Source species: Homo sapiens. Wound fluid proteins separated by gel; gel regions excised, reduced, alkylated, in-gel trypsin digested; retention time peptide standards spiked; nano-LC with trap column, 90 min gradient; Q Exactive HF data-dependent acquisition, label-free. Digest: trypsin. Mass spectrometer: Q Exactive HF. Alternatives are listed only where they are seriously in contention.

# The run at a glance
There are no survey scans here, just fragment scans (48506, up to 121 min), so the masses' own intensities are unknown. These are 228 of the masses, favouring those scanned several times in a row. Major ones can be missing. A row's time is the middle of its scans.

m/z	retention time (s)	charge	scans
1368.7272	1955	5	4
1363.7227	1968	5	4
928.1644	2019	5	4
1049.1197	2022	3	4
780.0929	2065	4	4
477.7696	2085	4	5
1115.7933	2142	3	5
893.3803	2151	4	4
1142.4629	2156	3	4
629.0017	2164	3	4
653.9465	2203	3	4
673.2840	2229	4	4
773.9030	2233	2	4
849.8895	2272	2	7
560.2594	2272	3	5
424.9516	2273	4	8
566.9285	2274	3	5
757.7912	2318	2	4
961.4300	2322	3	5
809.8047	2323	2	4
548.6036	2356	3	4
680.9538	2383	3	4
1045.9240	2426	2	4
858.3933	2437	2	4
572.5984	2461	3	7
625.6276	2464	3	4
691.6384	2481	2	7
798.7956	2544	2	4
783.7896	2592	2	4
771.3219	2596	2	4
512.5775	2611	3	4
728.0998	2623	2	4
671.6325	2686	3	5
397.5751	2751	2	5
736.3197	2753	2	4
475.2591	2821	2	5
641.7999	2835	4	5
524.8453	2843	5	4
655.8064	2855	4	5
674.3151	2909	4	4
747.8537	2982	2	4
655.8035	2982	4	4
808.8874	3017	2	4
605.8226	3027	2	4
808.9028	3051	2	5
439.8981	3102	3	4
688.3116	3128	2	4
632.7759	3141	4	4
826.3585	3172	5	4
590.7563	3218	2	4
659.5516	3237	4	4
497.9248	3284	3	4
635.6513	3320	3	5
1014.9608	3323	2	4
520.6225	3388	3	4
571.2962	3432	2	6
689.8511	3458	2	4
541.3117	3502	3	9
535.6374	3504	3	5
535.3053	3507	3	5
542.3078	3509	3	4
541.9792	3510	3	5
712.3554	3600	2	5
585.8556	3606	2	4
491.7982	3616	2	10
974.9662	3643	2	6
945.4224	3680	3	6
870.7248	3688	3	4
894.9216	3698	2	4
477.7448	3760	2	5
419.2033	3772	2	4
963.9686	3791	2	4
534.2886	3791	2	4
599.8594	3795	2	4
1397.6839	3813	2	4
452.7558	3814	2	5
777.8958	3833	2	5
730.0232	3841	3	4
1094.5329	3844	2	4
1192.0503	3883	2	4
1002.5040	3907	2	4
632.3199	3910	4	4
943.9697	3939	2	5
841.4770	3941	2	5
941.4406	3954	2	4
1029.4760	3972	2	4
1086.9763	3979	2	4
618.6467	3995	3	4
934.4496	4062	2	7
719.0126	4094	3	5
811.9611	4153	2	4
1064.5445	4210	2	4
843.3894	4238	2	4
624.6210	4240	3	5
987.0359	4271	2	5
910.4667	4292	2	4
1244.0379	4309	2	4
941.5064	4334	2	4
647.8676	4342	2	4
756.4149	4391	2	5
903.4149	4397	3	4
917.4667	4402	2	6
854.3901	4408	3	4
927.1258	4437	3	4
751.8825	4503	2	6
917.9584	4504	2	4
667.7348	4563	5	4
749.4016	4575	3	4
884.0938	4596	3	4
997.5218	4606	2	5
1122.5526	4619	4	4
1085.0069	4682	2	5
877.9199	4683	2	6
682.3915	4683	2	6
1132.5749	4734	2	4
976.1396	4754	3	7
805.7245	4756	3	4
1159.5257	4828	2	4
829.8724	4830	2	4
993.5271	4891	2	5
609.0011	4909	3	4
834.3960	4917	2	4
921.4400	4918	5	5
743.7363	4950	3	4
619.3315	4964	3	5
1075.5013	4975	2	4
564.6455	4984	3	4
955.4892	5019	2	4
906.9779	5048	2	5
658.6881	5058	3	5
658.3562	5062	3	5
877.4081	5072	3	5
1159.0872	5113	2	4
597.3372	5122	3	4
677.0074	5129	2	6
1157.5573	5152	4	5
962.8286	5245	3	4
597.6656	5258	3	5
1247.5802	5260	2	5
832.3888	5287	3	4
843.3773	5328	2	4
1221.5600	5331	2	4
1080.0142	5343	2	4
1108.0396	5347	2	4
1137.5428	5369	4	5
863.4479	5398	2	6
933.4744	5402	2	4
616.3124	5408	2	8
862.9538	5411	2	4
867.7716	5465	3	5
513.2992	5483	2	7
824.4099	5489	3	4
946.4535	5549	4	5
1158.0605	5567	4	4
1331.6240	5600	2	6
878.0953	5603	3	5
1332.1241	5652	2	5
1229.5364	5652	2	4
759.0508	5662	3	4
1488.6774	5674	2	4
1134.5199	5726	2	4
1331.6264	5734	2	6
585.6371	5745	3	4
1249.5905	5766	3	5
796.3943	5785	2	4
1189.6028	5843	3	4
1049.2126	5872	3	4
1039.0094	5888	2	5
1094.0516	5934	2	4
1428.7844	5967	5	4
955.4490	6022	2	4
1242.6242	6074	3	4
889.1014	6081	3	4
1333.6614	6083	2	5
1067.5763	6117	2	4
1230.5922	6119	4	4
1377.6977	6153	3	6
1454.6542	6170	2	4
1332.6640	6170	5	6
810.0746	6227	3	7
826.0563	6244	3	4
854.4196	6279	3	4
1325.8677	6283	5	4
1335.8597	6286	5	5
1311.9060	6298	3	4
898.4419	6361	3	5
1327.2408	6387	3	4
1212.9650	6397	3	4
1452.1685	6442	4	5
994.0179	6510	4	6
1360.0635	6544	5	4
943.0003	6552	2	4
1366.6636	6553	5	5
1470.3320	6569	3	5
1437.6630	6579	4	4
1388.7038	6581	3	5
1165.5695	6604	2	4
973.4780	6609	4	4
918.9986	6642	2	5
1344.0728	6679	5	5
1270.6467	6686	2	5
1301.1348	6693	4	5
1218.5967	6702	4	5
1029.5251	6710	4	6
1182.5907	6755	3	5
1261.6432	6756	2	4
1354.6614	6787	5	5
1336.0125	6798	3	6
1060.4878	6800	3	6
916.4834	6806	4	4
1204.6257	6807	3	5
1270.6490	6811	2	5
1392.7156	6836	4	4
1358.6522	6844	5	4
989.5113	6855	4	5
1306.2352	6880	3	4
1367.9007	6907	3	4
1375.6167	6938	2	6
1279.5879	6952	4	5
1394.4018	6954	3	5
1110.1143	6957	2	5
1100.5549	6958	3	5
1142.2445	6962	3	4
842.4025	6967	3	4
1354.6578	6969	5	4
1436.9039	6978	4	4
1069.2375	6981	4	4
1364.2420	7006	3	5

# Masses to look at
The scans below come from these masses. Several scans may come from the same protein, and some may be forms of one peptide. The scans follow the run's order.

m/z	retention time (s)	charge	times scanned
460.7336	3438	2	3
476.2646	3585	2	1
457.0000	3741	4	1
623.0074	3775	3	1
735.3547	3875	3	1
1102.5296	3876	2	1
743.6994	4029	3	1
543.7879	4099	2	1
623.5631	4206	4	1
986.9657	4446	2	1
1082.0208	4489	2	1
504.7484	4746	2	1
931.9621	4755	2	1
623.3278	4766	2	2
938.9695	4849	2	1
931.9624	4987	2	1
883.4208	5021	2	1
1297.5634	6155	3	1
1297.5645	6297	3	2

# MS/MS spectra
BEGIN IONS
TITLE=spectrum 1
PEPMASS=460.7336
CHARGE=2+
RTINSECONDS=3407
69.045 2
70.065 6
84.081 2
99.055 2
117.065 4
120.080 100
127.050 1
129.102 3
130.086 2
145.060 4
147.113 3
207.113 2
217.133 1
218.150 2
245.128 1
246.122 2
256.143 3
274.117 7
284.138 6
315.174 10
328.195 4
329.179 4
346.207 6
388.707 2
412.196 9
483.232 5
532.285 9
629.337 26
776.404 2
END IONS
Peak labels: 70.07: immonium P, 84.08: immonium K-17, 117.07: a2, 120.08: immonium F, 127.05: b2-18, 129.10: y1-18, 130.09: y1-17, 145.06: b2, 147.11: y1, 217.13: int(FP-28), 218.15: y2, 245.13: int(FP), 256.14: int(PW-28), 274.12: b3-18, 284.14: int(PW), 315.17: y5^2, 328.20: y3-18, 329.18: y3-17, 346.21: y3, 388.71: y6^2, 412.20: int(PWQ), 483.23: int(PWQA), 532.29: y4, 629.34: y5, 776.40: y6
Top candidate: GSFPWQAK
P(correct): 99%
Protein: Haptoglobin (HP, P00738) (or a close relative)

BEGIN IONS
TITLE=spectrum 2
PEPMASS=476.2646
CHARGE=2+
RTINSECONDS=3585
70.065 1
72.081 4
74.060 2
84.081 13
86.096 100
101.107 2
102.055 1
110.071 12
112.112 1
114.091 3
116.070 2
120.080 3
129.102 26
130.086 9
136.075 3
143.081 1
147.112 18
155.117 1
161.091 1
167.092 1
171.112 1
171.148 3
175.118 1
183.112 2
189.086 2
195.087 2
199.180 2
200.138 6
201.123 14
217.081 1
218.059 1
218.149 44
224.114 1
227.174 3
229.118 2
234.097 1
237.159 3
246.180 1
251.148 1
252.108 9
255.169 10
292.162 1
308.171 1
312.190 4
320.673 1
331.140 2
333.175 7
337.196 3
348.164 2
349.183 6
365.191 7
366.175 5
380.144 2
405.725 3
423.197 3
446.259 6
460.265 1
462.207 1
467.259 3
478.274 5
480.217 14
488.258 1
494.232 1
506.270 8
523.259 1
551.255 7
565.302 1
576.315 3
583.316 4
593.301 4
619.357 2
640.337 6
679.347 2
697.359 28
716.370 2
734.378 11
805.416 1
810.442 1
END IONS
Peak labels: 84.08: immonium K-17, 86.10: immonium L/I, 101.11: immonium K, 110.07: immonium H, 114.09: a1, 129.10: y1-18, 130.09: y1-17, 147.11: y1, 167.09: int(GH-28), 171.11: int(LG), 195.09: int(GH), 200.14: y2-18, 201.12: y2-17, 218.15: y2, 227.17: a2, 229.12: int(LD), 237.16: b2-18, 251.15: int(HL), 252.11: int(GGH), 255.17: b2, 292.16: y5^2, 308.17: int(GHL), 312.19: b3, 320.67: y6^2, 333.18: y3, 349.18: y7^2, 365.19: int(LGGH), 366.18: int(HLD), 405.73: y8^2, 423.20: int(GHLD), 446.26: y4, 467.26: precursor-18^2, 478.27: a5, 488.26: b5-18, 506.27: b5, 565.30: y5-18, 583.32: y5, 619.36: b6, 640.34: y6, 679.35: y7-18, 697.36: y7, 716.37: b7-18, 734.38: b7, 805.42: b8, 810.44: y8
Top candidate: [Formyl]-ILGGHLDAK
P(correct): 90%
Protein: Haptoglobin (HP, P00738) (or a close relative)

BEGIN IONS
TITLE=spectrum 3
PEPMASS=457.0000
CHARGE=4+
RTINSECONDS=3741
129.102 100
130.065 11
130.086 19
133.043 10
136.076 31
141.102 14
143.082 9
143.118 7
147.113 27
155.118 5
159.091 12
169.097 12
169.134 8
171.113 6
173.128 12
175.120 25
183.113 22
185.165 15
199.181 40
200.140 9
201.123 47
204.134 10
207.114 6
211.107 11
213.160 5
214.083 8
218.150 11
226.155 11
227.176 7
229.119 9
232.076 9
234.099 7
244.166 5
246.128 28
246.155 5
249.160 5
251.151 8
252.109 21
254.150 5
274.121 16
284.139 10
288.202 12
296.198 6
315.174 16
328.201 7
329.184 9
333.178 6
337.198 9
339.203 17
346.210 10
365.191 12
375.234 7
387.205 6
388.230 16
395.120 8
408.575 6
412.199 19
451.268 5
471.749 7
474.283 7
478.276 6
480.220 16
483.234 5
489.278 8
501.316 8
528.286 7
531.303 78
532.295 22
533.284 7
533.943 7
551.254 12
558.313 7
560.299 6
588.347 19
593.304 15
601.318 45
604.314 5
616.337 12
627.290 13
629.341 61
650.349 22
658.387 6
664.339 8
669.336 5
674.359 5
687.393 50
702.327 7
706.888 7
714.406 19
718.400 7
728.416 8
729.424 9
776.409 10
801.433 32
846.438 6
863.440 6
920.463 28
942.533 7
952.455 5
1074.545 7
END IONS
Relative to scan 1, the neutral mass is about 904.52 Da heavier. The peaks in common include that scan's y1, y2, y3, y5, y5^2 and y6.
Peak labels: 129.10: y1-18, 130.09: y1-17, 147.11: y1, 159.09: immonium W, 199.18: a2, 200.14: y2-18, 201.12: y2-17, 218.15: y2, 227.18: b2, 252.11: int(GGH), 315.17: y5^2, 328.20: y3-18, 329.18: y3-17, 346.21: y3, 365.19: int(LGGH), 412.20: int(PWQ), 478.28: b5, 483.23: int(PWQA), 560.30: y10^2, 629.34: y5, 674.36: y12^2, 776.41: y6, 863.44: y7, 920.46: y8
Top candidate: ILGGHLDAKGSFPWQAK
P(correct): 99%
Protein: Haptoglobin (HP, P00738) (or a close relative)

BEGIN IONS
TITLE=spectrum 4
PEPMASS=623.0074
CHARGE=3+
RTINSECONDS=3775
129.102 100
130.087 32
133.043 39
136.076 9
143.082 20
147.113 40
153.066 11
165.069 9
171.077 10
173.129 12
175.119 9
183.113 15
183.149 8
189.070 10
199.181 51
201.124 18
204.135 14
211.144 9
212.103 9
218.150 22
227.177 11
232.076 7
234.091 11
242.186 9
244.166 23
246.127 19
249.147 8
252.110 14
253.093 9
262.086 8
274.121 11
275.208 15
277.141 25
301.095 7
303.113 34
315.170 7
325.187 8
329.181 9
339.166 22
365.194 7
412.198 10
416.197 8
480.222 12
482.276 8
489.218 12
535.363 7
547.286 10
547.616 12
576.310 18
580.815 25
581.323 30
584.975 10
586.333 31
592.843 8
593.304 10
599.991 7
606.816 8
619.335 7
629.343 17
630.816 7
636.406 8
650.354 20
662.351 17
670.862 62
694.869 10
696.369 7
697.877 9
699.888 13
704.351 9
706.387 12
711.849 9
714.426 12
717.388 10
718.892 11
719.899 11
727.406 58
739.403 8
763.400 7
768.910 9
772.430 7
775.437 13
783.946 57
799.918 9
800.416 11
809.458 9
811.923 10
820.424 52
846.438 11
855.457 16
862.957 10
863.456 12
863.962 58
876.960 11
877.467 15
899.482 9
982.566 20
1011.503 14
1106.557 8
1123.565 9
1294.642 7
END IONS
Peak labels: 129.10: y1-18, 130.09: y1-17, 147.11: y1, 199.18: a2, 201.12: y2-17, 218.15: y2, 227.18: b2, 315.17: y5^2, 329.18: y3-17, 581.32: y10^2, 629.34: y5, 706.39: b7, 811.92: y15-18^2, 863.46: y7, 877.47: y16^2
Top candidate: ILGGHLDAK[Trimethyl]GSFPWQAK
P(correct): 35%
Protein: Haptoglobin (HP, P00738) (or a close relative), if the peptide is right

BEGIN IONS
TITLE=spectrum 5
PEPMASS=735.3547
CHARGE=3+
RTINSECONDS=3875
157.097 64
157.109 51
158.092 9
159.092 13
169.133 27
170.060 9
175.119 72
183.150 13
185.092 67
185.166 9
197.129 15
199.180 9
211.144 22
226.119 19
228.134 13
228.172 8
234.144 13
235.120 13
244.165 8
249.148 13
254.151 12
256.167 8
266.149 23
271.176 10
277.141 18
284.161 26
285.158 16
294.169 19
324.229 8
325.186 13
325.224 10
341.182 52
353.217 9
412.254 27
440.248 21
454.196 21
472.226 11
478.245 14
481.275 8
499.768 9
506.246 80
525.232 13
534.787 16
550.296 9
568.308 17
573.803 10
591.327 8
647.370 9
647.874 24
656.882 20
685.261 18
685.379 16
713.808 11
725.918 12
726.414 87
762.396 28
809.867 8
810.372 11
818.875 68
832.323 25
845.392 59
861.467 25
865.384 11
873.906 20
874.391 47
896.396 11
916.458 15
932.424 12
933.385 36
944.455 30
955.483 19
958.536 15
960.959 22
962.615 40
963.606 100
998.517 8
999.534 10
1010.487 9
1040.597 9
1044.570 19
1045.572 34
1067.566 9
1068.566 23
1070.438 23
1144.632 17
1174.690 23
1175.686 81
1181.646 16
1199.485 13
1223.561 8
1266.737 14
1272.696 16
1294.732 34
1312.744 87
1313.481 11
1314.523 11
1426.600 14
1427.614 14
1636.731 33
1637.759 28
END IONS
Peak labels: 157.10: a2, 185.09: b2, 234.14: y2, 254.15: int(PVG), 256.17: a3, 266.15: b3-18, 284.16: b3, 285.16: int(GVQ), 324.23: int(PIL), 325.19: int(VQP), 341.18: b4, 353.22: int(PVGV), 412.25: a5, 440.25: b5, 454.20: y4, 481.28: int(PVGVQ), 525.23: y5, 550.30: b6-18, 568.31: b6, 685.26: y6, 713.81: y12^2, 809.87: y14-18^2, 810.37: y14-17^2, 818.88: y14^2, 832.32: y7, 873.91: y15-18^2, 874.39: y15-17^2, 932.42: y16^2, 933.39: y8, 960.96: y17^2, 1010.49: y18^2, 1070.44: y9, 1199.49: y10, 1426.60: y12, 1427.61: y12 13C, 1636.73: y14
Top candidate: SPVGVQPILNEHTFC[Carbamidomethyl]AGM[Dioxidation]SK
P(correct): 90%
Protein: Haptoglobin (HP, P00738)

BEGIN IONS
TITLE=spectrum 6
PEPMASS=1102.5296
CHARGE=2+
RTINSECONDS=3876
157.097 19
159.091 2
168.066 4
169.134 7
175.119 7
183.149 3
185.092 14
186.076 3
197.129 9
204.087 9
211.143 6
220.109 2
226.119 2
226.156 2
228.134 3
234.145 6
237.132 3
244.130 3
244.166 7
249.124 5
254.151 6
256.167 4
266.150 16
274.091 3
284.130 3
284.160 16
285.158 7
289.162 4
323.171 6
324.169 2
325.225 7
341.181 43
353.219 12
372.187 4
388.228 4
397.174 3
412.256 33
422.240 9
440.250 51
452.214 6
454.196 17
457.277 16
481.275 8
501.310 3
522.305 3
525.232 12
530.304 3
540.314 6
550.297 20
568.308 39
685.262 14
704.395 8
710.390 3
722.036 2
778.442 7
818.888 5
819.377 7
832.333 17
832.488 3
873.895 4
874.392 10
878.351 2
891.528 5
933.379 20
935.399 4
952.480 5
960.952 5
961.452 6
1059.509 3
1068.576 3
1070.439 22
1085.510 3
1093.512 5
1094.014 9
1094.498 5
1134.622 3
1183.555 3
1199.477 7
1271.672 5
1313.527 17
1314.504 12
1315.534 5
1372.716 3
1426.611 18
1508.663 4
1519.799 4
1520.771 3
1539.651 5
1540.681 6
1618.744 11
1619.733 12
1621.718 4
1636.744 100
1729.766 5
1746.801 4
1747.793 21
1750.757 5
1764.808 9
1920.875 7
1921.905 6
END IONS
The same neutral mass as scan 5, in a different charge state and at about the same time. Shared peaks include scan 5's y6, y7, y8, y9, y10, y12, y14 and y17^2.
Peak labels: 157.10: a2, 169.13: int(PV-28), 183.15: int(PI-28), 185.09: b2, 197.13: int(PV), 211.14: int(PI), 226.12: int(QP), 228.13: int(VQ), 234.15: y2, 249.12: int(TF), 254.15: int(PVG), 256.17: a3, 266.15: b3-18, 284.16: b3, 323.17: b4-18, 341.18: b4, 353.22: int(PVGV), 397.17: y3, 412.26: a5, 422.24: b5-18, 440.25: b5, 454.20: y4, 481.28: int(PVGVQ), 525.23: y5, 540.31: a6, 550.30: b6-18, 568.31: b6, 685.26: y6, 778.44: b8, 832.33: y7, 873.90: y15-18^2, 874.39: y15-17^2, 891.53: b9, 933.38: y8, 960.95: y17^2, 961.45: y17^2 13C, 1070.44: y9, 1093.51: precursor-18^2, 1094.01: precursor-17^2, 1134.62: b11, 1199.48: y10, 1271.67: b12, 1313.53: y11, 1372.72: b13, 1426.61: y12, 1519.80: b14, 1618.74: y14-18, 1619.73: y14-17, 1636.74: y14, 1746.80: y15-18, 1747.79: y15-17, 1764.81: y15, 1920.88: y17
Top candidate: SPVGVQPILNEHTFC[Carbamidomethyl]AGM[Dioxidation]SK
P(correct): 90%
Protein: Haptoglobin (HP, P00738)

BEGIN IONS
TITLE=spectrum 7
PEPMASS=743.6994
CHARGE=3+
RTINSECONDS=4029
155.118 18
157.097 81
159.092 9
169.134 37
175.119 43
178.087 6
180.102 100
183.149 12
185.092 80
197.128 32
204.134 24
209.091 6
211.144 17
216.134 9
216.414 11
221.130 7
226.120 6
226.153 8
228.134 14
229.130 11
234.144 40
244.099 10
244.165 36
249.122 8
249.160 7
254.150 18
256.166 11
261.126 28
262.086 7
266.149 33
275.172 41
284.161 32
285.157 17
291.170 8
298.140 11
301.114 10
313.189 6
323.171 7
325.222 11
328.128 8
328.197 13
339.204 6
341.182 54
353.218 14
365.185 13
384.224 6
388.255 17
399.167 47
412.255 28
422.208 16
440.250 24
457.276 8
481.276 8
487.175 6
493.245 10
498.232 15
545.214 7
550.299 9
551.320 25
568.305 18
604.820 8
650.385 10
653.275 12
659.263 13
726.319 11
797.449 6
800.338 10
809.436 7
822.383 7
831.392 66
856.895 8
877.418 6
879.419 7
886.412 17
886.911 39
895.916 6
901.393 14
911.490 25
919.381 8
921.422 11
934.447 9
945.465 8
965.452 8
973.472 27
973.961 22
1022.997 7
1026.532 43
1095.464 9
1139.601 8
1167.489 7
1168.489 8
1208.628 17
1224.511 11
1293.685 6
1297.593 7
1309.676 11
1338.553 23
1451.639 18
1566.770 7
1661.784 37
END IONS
Compared with scan 6, this peptide measures about 25.03 Da heavier. Shared peaks include that scan's b2, b3, b4, b5, b6 and y2. Shifted by that mass: scan 6's y3 to 422.21 (y4 here), y9 to 1095.46, y10 to 1224.51, y11 to 1338.55, y12 to 1451.64.
Peak labels: 157.10: a2, 169.13: int(PV-28), 183.15: int(PI-28), 185.09: b2, 197.13: int(PV), 211.14: int(PI), 216.13: y2-18, 221.13: int(TF-28), 226.12: int(QP), 228.13: int(VQ), 234.14: y2, 249.12: int(TF), 254.15: int(PVG), 256.17: a3, 266.15: b3-18, 284.16: b3, 285.16: int(GVQ), 313.19: a4, 323.17: b4-18, 339.20: int(QPI), 341.18: b4, 353.22: int(PVGV), 365.19: y3, 384.22: int(VGVQ), 412.26: a5, 422.21: y4, 440.25: b5, 481.28: int(PVGVQ), 493.25: y5, 550.30: b6-18, 568.31: b6, 653.28: y6, 726.32: y12^2, 800.34: y7, 822.38: y14-18^2, 831.39: y14^2, 886.41: y15-18^2, 886.91: y15-17^2, 901.39: y8, 973.47: y17^2, 1023.00: y18^2, 1095.46: y9, 1224.51: y10, 1338.55: y11, 1451.64: y12, 1661.78: y14
Top candidate: SPVGVQPILNEH[Carbamidomethyl]TFC[Carbamidomethyl]AGMSK
P(correct): 90%
Protein: Haptoglobin (HP, P00738)

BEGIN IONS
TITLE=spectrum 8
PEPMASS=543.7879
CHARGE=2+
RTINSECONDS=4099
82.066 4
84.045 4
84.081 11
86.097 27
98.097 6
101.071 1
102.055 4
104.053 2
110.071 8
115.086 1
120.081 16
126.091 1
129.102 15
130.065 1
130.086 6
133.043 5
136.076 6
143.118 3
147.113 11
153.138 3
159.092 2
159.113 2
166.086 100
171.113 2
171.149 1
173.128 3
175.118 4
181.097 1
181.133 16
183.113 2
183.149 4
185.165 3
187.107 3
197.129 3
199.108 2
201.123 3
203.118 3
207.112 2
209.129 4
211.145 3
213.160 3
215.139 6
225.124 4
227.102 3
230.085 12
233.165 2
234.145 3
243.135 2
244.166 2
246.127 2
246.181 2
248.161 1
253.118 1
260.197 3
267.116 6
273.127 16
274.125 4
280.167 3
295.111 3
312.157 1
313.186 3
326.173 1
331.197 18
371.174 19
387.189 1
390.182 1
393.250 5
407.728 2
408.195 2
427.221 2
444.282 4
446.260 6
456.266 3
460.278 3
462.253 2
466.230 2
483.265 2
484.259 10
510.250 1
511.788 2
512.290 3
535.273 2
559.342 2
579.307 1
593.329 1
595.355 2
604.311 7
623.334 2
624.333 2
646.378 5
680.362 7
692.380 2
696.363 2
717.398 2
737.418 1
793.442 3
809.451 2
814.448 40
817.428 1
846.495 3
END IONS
Peak labels: 84.08: immonium K-17, 86.10: immonium L/I, 98.10: a1, 104.05: immonium M, 126.09: b1, 129.10: y1-18, 130.09: y1-17, 133.04: immonium C(cam), 147.11: y1, 209.13: b2-64, 234.15: y2, 273.13: b2, 313.19: y3-18, 331.20: y3, 371.17: int(PIC[Carbamidomethyl]), 407.73: y7^2, 444.28: y4, 483.27: b4, 484.26: int(PIC[Carbamidomethyl]L), 511.79: precursor-64^2, 512.29: precursor-64^2 13C, 535.27: precursor-17^2, 604.31: y5, 692.38: b6-64, 717.40: y6, 814.45: y7
Top candidate: [Delta:H(2)C(2)]-VM[Oxidation]PIC[Carbamidomethyl]LPSK
P(correct): 90%
Protein: Haptoglobin (HP, P00738) (or a close relative)

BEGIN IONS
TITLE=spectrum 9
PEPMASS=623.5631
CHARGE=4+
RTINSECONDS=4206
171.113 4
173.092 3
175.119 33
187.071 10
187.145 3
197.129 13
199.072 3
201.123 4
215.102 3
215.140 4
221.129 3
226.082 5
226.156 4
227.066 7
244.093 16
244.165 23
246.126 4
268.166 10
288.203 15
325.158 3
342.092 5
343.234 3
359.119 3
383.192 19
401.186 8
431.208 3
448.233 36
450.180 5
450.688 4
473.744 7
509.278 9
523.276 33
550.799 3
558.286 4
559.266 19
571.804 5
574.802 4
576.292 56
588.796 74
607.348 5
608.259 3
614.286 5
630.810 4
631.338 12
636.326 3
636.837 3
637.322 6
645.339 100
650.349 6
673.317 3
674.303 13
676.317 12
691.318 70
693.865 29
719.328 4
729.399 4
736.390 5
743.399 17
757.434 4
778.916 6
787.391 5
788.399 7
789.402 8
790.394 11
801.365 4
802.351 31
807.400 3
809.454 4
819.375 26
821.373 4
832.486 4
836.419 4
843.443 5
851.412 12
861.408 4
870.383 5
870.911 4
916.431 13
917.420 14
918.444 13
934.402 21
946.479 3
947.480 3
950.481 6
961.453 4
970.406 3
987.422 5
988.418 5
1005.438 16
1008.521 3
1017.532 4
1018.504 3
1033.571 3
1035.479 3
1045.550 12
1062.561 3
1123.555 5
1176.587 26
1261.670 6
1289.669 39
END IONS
Peak labels: 175.12: y1, 221.13: a2, 268.17: int(PVA), 288.20: y2, 359.12: int(DQD), 383.19: int(PVAD), 401.19: y6-18^2, 431.21: y3-17, 448.23: y3, 559.27: y4-17, 576.29: y4, 614.29: b5, 636.84: b10-18^2, 673.32: y5-18, 691.32: y5, 801.37: y6-18, 802.35: y6-17, 819.38: y6, 934.40: y7, 987.42: y8-18, 988.42: y8-17, 1005.44: y8
Top candidate: FTDHLK[Trimethyl]YVMLPVADQDQC[Carbamidomethyl]IR
P(correct): 80%
Protein: Haptoglobin (HP, P00738), if the peptide is right

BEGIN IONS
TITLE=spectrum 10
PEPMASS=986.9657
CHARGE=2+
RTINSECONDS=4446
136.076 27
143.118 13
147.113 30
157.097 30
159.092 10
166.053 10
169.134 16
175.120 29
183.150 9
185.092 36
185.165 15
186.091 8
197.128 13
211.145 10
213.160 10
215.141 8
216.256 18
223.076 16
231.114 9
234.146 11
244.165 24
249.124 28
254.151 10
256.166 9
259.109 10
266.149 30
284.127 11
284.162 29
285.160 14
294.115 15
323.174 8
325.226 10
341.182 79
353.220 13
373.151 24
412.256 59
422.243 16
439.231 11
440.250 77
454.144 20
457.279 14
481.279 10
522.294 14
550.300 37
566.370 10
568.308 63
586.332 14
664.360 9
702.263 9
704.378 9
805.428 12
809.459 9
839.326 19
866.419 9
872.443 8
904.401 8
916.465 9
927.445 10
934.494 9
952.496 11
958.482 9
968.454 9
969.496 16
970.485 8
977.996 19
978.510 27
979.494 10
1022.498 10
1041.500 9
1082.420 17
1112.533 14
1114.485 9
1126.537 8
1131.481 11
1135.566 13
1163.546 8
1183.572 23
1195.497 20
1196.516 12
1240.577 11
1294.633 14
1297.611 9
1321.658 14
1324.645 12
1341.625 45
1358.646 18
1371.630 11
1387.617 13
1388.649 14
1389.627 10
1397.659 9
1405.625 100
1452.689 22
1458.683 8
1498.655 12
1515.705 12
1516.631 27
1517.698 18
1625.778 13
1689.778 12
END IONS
Compared with scan 7, the neutral mass is about 256.16 Da lighter. The peaks in common include scan 7's b2, b3, b4, b5 and b6. Shifted by that mass: that scan's y4 to 166.05 (y1 here), y12 to 1195.50 (y10 here), y14 to 1405.63 (y12 here).
Peak labels: 157.10: a2, 166.05: y1, 185.09: b2, 223.08: y2, 254.15: int(PVG), 256.17: a3, 266.15: b3-18, 284.16: b3, 294.12: y3, 323.17: b4-18, 341.18: b4, 353.22: int(PVGV), 412.26: a5, 422.24: b5-18, 440.25: b5, 454.14: y4, 481.28: int(PVGVQ), 550.30: b6-18, 568.31: b6, 702.26: y6, 704.38: int(PILNEH), 839.33: y7, 1082.42: y9, 1195.50: y10, 1341.63: y12-64, 1387.62: y12-18, 1405.63: y12, 1516.63: y13-17, 1625.78: y15-64, 1689.78: y15
Top candidate: SPVGVQPILNEHTFC[Carbamidomethyl]AGM[Oxidation]
P(correct): 99%
Protein: Haptoglobin (HP, P00738)

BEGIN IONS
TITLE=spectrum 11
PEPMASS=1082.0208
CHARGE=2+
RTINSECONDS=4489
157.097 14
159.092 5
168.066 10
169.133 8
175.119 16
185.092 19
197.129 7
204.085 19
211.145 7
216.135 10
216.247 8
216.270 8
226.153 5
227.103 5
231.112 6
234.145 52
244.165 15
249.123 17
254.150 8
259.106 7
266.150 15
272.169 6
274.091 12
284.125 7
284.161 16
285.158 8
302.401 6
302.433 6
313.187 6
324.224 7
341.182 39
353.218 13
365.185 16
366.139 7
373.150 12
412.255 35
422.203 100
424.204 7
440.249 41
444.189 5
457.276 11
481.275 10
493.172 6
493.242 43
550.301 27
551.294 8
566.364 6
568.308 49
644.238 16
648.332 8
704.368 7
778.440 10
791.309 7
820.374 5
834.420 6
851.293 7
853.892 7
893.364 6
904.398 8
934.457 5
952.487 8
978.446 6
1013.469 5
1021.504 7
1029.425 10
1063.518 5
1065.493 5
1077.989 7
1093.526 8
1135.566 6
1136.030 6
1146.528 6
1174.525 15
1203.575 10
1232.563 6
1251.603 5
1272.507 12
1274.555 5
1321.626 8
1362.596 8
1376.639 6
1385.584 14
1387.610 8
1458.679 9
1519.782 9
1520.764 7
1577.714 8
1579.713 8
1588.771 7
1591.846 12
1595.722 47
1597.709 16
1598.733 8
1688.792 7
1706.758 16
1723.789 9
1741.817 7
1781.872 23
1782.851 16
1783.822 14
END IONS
Compared with scan 7, this peptide measures about 66.05 Da lighter. Shared peaks include scan 7's b3, b4, b5, b6, y2, y3, y4 and y5. Shifted by that mass: that scan's y9 to 1029.43, y11 to 1272.51, y12 to 1385.58, y14 to 1595.72.
Peak labels: 157.10: a2, 169.13: int(PV-28), 185.09: b2, 197.13: int(PV), 211.15: int(PI), 216.14: y2-18, 231.11: int(TF-18), 234.15: y2, 249.12: int(TF), 254.15: int(PVG), 266.15: b3-18, 284.16: b3, 285.16: int(GVQ), 313.19: a4, 341.18: b4, 353.22: int(PVGV), 365.19: y3, 412.26: a5, 422.20: y4, 440.25: b5, 481.28: int(PVGVQ), 493.24: y5, 550.30: b6-18, 568.31: b6, 644.24: y6, 648.33: b7-17, 704.37: int(PILNEH), 778.44: b8, 791.31: y7, 853.89: y15-17^2, 1029.43: y9, 1272.51: y11, 1385.58: y12, 1519.78: b14, 1577.71: y14-18, 1595.72: y14, 1706.76: y15-17, 1723.79: y15, 1741.82: b16
Top candidate: SPVGVQPILNEHTFC[Trioxidation]AGMSK
P(correct): 90%
Protein: Haptoglobin (HP, P00738)

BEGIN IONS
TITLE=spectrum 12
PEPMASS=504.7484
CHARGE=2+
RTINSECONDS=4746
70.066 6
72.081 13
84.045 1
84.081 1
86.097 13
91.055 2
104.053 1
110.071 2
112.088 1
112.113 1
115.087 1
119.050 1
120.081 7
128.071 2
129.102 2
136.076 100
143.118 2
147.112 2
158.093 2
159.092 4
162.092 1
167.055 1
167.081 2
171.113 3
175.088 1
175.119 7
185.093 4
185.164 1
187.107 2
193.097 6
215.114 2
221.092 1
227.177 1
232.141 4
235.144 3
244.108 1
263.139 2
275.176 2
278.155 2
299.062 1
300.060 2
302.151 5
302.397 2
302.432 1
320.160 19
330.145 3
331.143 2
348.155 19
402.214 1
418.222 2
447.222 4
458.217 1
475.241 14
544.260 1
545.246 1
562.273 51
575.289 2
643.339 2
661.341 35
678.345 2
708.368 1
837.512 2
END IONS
Peak labels: 72.08: immonium V, 112.09: immonium R-17, 128.07: b1, 136.08: immonium Y, 158.09: y1-17, 159.09: immonium W, 167.08: b2-18, 175.12: y1, 185.09: b2, 187.11: int(VS), 193.10: int(GY-28), 215.11: y2-17, 221.09: int(GY), 232.14: y2, 235.14: int(YV-28), 244.11: int(GW), 263.14: int(YV), 320.16: a3, 330.15: b3-18, 331.14: int(SGW), 348.16: b3, 418.22: y3, 447.22: b4, 458.22: y4-17, 475.24: y4, 544.26: y5-18, 545.25: y5-17, 562.27: y5, 643.34: y6-18, 661.34: y6
Top candidate: [Formyl]-VGYVSGWGR
P(correct): 90%
Protein: Haptoglobin (HP, P00738)

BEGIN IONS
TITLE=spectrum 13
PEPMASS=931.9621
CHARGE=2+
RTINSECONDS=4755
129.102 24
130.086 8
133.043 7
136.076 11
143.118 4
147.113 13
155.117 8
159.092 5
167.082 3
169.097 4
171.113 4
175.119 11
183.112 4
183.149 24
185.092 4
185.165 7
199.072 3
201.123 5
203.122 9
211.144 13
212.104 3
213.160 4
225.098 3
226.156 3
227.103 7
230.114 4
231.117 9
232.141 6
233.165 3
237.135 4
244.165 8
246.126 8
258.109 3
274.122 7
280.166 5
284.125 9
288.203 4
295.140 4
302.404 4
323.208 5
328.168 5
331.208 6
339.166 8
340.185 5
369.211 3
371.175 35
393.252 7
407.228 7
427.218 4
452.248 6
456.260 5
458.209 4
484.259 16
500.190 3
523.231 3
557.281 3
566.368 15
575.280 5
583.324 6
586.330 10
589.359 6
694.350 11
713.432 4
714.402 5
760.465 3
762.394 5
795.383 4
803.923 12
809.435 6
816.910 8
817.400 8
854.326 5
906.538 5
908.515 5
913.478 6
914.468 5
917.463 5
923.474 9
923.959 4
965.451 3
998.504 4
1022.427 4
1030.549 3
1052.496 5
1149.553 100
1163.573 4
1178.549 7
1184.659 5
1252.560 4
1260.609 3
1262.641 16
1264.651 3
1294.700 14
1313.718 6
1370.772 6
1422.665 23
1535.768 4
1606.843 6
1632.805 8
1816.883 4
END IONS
Peak labels: 133.04: immonium C(cam), 136.08: immonium Y, 175.12: y1, 203.12: a2, 231.12: b2, 232.14: y2, 328.17: b3, 331.21: y3, 371.18: int(PIC[Carbamidomethyl]), 458.21: int(C[Carbamidomethyl]LPS), 484.26: int(PIC[Carbamidomethyl]L), 575.28: y10^2, 694.35: y6, 816.91: y14^2, 1052.50: y9, 1149.55: y10, 1262.64: y11, 1422.67: y12, 1632.81: y14
Top candidate: VMPIC[Carbamidomethyl]LPSK[Formyl]DYAEVGR
P(correct): 70%
Competing matches: VMPIC[Carbamidomethyl]LPS[Formyl]KDYAEVGR - 20%
Protein: Haptoglobin (HP, P00738)

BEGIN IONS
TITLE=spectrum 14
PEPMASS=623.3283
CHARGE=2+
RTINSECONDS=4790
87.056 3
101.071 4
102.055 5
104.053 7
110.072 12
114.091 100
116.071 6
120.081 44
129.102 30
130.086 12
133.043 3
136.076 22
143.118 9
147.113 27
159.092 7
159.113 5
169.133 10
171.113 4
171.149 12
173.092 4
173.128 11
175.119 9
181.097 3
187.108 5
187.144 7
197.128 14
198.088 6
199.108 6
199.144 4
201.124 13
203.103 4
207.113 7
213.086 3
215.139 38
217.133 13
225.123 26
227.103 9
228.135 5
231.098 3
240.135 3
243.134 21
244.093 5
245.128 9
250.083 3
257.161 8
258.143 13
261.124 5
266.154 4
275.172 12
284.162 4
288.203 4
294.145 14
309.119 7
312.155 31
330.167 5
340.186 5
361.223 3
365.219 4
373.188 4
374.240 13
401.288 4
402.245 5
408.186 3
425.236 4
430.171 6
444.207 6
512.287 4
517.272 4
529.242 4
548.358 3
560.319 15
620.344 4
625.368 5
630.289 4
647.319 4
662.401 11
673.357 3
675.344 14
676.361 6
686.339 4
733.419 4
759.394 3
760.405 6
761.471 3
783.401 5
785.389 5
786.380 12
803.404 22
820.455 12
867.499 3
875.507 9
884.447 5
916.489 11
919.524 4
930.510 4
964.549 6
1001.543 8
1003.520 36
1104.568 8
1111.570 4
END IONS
Peak labels: 101.07: immonium Q, 114.09: a1, 129.10: y1-18, 130.09: y1-17, 147.11: y1, 159.09: immonium W, 173.13: int(SI-28), 201.12: int(SI), 215.14: a2, 225.12: b2-18, 228.14: int(VQ), 243.13: b2, 244.09: int(QD), 257.16: y2-18, 258.14: y2-17, 275.17: y2, 312.16: b3-18, 330.17: b3, 374.24: y3, 425.24: b4-18, 430.17: int(QDW), 444.21: int(SIQD), 529.24: int(QDWV), 560.32: y4, 675.34: y5, 686.34: b6, 785.39: y6-18, 786.38: y6-17, 803.40: y6, 916.49: y7, 1003.52: y8, 1104.57: y9
Top candidate: [Acetyl]-VTSIQDWVQK
P(correct): 85%
Protein: Haptoglobin (HP, P00738)

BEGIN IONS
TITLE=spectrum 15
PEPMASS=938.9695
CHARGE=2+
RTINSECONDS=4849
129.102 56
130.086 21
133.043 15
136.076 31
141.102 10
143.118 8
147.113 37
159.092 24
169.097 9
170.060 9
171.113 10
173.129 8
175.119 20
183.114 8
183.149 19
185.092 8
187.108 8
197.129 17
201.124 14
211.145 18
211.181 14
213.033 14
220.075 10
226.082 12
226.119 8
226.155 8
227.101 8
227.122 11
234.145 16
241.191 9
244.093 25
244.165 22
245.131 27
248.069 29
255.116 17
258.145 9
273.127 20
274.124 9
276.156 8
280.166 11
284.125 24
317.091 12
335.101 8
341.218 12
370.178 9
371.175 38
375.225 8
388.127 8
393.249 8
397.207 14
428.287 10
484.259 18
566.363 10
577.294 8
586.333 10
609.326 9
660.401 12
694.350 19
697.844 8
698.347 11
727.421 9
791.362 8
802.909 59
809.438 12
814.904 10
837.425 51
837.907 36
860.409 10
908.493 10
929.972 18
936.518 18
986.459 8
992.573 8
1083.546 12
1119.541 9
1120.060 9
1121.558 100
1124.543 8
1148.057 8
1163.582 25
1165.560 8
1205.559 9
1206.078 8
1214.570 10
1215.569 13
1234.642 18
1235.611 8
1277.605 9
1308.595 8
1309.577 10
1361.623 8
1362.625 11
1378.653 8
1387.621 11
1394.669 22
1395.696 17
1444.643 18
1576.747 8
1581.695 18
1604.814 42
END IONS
Peak labels: 133.04: immonium C(cam), 136.08: immonium Y, 175.12: y1, 245.13: a2, 255.12: b2-18, 273.13: b2, 370.18: b3, 371.18: int(PIC[Carbamidomethyl]), 484.26: int(PIC[Carbamidomethyl]L), 694.35: y6, 697.84: y12^2, 698.35: y12^2 13C, 791.36: y7-18, 802.91: y14^2, 929.97: precursor-18^2, 1121.56: y10, 1165.56: b10-18, 1234.64: y11, 1394.67: y12, 1604.81: y14
Top candidate: [Delta:H(2)C(2)]-VM[Oxidation]PIC[Carbamidomethyl]LPSKDYAEVGR
P(correct): 35%
Protein: Haptoglobin (HP, P00738), if the peptide is right

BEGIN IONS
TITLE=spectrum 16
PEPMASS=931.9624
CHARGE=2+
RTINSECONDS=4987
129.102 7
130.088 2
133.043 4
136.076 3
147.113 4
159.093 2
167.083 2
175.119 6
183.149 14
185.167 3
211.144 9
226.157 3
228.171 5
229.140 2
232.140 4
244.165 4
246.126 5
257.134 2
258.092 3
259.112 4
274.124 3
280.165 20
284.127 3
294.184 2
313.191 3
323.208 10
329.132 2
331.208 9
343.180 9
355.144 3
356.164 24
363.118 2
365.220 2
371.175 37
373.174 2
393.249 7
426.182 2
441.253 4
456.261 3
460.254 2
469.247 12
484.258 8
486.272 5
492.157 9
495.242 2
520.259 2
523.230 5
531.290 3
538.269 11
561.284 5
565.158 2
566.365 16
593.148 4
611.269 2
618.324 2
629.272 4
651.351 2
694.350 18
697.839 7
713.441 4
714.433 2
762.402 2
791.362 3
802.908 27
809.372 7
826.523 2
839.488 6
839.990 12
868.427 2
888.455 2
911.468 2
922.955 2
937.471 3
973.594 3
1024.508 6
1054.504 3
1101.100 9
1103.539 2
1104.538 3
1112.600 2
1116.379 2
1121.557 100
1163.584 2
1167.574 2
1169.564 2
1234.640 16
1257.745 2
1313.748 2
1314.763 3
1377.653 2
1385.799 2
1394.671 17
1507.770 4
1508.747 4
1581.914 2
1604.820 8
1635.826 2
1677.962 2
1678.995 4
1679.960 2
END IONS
Peak labels: 133.04: immonium C(cam), 136.08: immonium Y, 175.12: y1, 183.15: int(PI-28), 211.14: int(PI), 232.14: y2, 246.13: int(IC[Carbamidomethyl]-28), 259.11: b2, 274.12: int(IC[Carbamidomethyl]), 331.21: y3, 356.16: b3, 371.18: int(PIC[Carbamidomethyl]), 441.25: a4, 460.25: y4, 469.25: b4, 484.26: int(PIC[Carbamidomethyl]L), 531.29: y5, 561.28: y10^2, 611.27: b5-18, 629.27: b5, 694.35: y6, 697.84: y12^2, 791.36: y7-18, 802.91: y14^2, 809.37: y7, 868.43: y15^2, 922.96: precursor-18^2, 937.47: y8, 1024.51: y9, 1103.54: y10-18, 1104.54: y10-17, 1121.56: y10, 1169.56: b10, 1234.64: y11, 1377.65: y12-17, 1394.67: y12, 1507.77: y13, 1604.82: y14
Top candidate: [Formyl]-VMPIC[Carbamidomethyl]LPSKDYAEVGR
P(correct): 90%
Protein: Haptoglobin (HP, P00738)

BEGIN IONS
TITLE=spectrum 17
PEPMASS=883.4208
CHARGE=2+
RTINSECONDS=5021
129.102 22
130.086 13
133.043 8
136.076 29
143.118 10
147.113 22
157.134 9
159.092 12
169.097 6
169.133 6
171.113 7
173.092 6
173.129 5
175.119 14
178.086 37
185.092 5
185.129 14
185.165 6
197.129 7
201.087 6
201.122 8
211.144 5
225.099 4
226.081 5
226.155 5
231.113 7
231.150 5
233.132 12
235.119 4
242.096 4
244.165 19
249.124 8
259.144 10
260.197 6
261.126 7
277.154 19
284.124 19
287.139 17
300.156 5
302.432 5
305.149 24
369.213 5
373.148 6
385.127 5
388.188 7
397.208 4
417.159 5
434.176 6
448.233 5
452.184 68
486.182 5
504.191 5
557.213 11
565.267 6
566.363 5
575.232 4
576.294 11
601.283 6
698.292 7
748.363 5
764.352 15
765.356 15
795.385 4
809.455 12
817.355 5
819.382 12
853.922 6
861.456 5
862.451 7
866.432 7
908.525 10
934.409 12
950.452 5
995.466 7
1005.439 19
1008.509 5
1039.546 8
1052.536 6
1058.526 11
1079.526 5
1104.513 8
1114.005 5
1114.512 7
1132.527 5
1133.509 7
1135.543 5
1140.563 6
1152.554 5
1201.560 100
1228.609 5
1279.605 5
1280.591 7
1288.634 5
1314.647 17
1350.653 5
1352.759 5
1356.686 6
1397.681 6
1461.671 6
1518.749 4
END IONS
Peak labels: 133.04: immonium C(cam), 136.08: immonium Y, 143.12: int(VA-28), 169.13: int(PV-28), 171.11: int(VA), 175.12: y1, 178.09: a1, 197.13: int(PV), 211.14: int(LP), 233.13: int(M[Oxidation]L-28), 261.13: int(M[Oxidation]L), 277.15: a2, 287.14: b2-18, 305.15: b2, 388.19: b3-64, 434.18: b3-18, 448.23: y3, 452.18: b3, 565.27: b4, 576.29: y4, 601.28: y10^2, 819.38: y6, 934.41: y7, 1005.44: y8, 1104.51: y9, 1201.56: y10, 1314.65: y11, 1397.68: y12-64, 1461.67: y12
Top candidate: [Acetyl]-YVM[Oxidation]LPVADQDQC[Carbamidomethyl]IR
P(correct): 80%
Protein: Haptoglobin (HP, P00738), if the peptide is right

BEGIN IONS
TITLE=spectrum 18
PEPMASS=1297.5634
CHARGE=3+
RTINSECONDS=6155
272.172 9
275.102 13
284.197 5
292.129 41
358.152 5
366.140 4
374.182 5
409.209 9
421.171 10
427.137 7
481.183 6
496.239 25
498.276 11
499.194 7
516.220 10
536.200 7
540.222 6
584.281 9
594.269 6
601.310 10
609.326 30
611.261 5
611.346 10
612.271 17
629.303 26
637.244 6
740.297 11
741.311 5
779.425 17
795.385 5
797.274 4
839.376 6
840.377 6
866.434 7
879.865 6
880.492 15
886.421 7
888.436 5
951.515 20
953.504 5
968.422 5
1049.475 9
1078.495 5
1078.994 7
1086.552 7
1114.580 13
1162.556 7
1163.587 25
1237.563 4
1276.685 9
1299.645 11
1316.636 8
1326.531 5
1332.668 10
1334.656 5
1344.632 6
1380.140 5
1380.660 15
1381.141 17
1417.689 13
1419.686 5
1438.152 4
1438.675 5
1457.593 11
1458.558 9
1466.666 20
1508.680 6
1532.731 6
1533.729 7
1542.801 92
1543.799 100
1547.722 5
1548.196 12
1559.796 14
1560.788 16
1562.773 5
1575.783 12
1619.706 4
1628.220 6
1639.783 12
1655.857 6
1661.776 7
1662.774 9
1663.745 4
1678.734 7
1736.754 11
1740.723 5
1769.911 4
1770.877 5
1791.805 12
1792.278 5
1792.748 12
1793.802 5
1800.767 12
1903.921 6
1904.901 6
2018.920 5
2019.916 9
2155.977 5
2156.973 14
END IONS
Peak labels: 275.10: b2-17, 284.20: int(GIL), 292.13: b2, 409.21: y3, 421.17: b3, 496.24: y4, 536.20: b4, 609.33: y5, 637.24: b5, 779.43: y7, 797.27: b6, 880.49: y8, 951.52: y9, 1078.50: y18^2, 1078.99: y18^2 13C, 1114.58: y10, 1299.65: y11-17, 1316.64: y11, 1344.63: y24^2, 1380.14: y25^2, 1417.69: y12, 1532.73: y13, 1533.73: y13 13C, 1547.72: y28^2, 1661.78: y14, 1662.77: y14 13C, 1903.92: y16, 2018.92: y17, 2019.92: y17 13C, 2155.98: y18, 2156.97: y18 13C
Top candidate: YQEDTC[Carbamidomethyl]YGDAGSAFAVHDLEEDTW[Oxidation]YATGILSFDK
P(correct): 90%
Protein: Haptoglobin (HP, P00738)

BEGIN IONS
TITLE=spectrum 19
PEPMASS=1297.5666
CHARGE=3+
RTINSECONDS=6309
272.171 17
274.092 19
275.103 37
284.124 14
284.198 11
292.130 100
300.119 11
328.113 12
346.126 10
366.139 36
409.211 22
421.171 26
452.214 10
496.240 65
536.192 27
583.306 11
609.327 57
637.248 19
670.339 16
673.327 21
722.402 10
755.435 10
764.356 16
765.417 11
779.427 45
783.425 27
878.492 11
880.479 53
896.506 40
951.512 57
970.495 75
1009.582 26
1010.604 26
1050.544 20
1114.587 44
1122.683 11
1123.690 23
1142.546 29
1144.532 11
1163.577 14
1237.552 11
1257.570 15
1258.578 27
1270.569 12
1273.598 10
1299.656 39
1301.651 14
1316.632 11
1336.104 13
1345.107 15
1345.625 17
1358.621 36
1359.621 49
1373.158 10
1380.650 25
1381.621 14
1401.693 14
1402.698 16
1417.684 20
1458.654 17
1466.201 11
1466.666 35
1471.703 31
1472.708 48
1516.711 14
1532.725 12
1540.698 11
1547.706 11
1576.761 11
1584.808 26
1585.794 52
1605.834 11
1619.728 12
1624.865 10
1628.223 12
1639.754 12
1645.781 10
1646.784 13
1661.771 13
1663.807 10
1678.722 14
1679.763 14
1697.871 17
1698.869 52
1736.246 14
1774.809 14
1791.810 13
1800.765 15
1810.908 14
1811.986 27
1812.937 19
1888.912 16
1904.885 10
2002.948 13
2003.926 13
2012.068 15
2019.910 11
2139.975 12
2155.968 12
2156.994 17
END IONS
The same precursor as scan 18, but 3 min later. Recurring here: that scan's y9, y10, y11, y12, y13, y14, y18 and y28^2.
Peak labels: 275.10: b2-17, 284.20: int(GIL), 292.13: b2, 328.11: int(EDT-18), 346.13: int(EDT), 409.21: y3, 421.17: b3, 496.24: y4, 536.19: b4, 609.33: y5, 637.25: b5, 722.40: y6, 779.43: y7, 880.48: y8, 951.51: y9, 1114.59: y10, 1316.63: y11, 1336.10: y24-17^2, 1417.68: y12, 1532.73: y13, 1547.71: y28^2, 1661.77: y14, 2155.97: y18
Top candidate: YQEDTC[Carbamidomethyl]YGDAGSAFAVHDLEEDTW[Oxidation]YATGILSFDK
P(correct): 50%
Competing matches: YQEDTC[Carbamidomethyl]YGDAGSAFAVH[Oxidation]DLEEDTWYATGILSFDK - 20%
Protein: Haptoglobin (HP, P00738), if the peptide is right

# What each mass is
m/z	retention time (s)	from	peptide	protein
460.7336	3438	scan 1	GSFPWQAK	HP (or a close relative)
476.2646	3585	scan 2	[Formyl]-ILGGHLDAK	HP (or a close relative)
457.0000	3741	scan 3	ILGGHLDAKGSFPWQAK	HP (or a close relative)
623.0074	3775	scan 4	ILGGHLDAK[Trimethyl]GSFPWQAK (only a guess)	HP (or a close relative), if the peptide is right
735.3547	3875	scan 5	SPVGVQPILNEHTFC[Carbamidomethyl]AGM[Dioxidation]SK	HP
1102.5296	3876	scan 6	SPVGVQPILNEHTFC[Carbamidomethyl]AGM[Dioxidation]SK	HP
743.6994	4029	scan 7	SPVGVQPILNEH[Carbamidomethyl]TFC[Carbamidomethyl]AGMSK	HP
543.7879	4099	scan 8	[Delta:H(2)C(2)]-VM[Oxidation]PIC[Carbamidomethyl]LPSK	HP (or a close relative)
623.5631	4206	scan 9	FTDHLK[Trimethyl]YVMLPVADQDQC[Carbamidomethyl]IR (uncertain)	HP, if the peptide is right
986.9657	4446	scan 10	SPVGVQPILNEHTFC[Carbamidomethyl]AGM[Oxidation]	HP
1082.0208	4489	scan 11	SPVGVQPILNEHTFC[Trioxidation]AGMSK	HP
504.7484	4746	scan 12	[Formyl]-VGYVSGWGR	HP
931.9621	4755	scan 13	VMPIC[Carbamidomethyl]LPSK[Formyl]DYAEVGR (site uncertain)	HP
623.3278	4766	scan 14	[Acetyl]-VTSIQDWVQK	HP
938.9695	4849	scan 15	[Delta:H(2)C(2)]-VM[Oxidation]PIC[Carbamidomethyl]LPSKDYAEVGR (only a guess)	HP, if the peptide is right
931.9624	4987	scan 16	[Formyl]-VMPIC[Carbamidomethyl]LPSKDYAEVGR	HP
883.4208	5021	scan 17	[Acetyl]-YVM[Oxidation]LPVADQDQC[Carbamidomethyl]IR (uncertain)	HP, if the peptide is right
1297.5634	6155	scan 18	YQEDTC[Carbamidomethyl]YGDAGSAFAVHDLEEDTW[Oxidation]YATGILSFDK	HP
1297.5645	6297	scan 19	YQEDTC[Carbamidomethyl]YGDAGSAFAVHDLEEDTW[Oxidation]YATGILSFDK (uncertain)	HP, if the peptide is right

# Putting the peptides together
- Scans 1, 2, 3, 5, 6, 7, 8, 10, 11, 12, 13, 14, 16 and 18: 10 peptides of Haptoglobin (HP, P00738). These scans cover residues 162-178, 262-286, 326-379 and 392-401 of its 406 residues. 4 of the peptides could also come from a close relative. Scans 4, 9, 15, 17 and 19 may belong here too.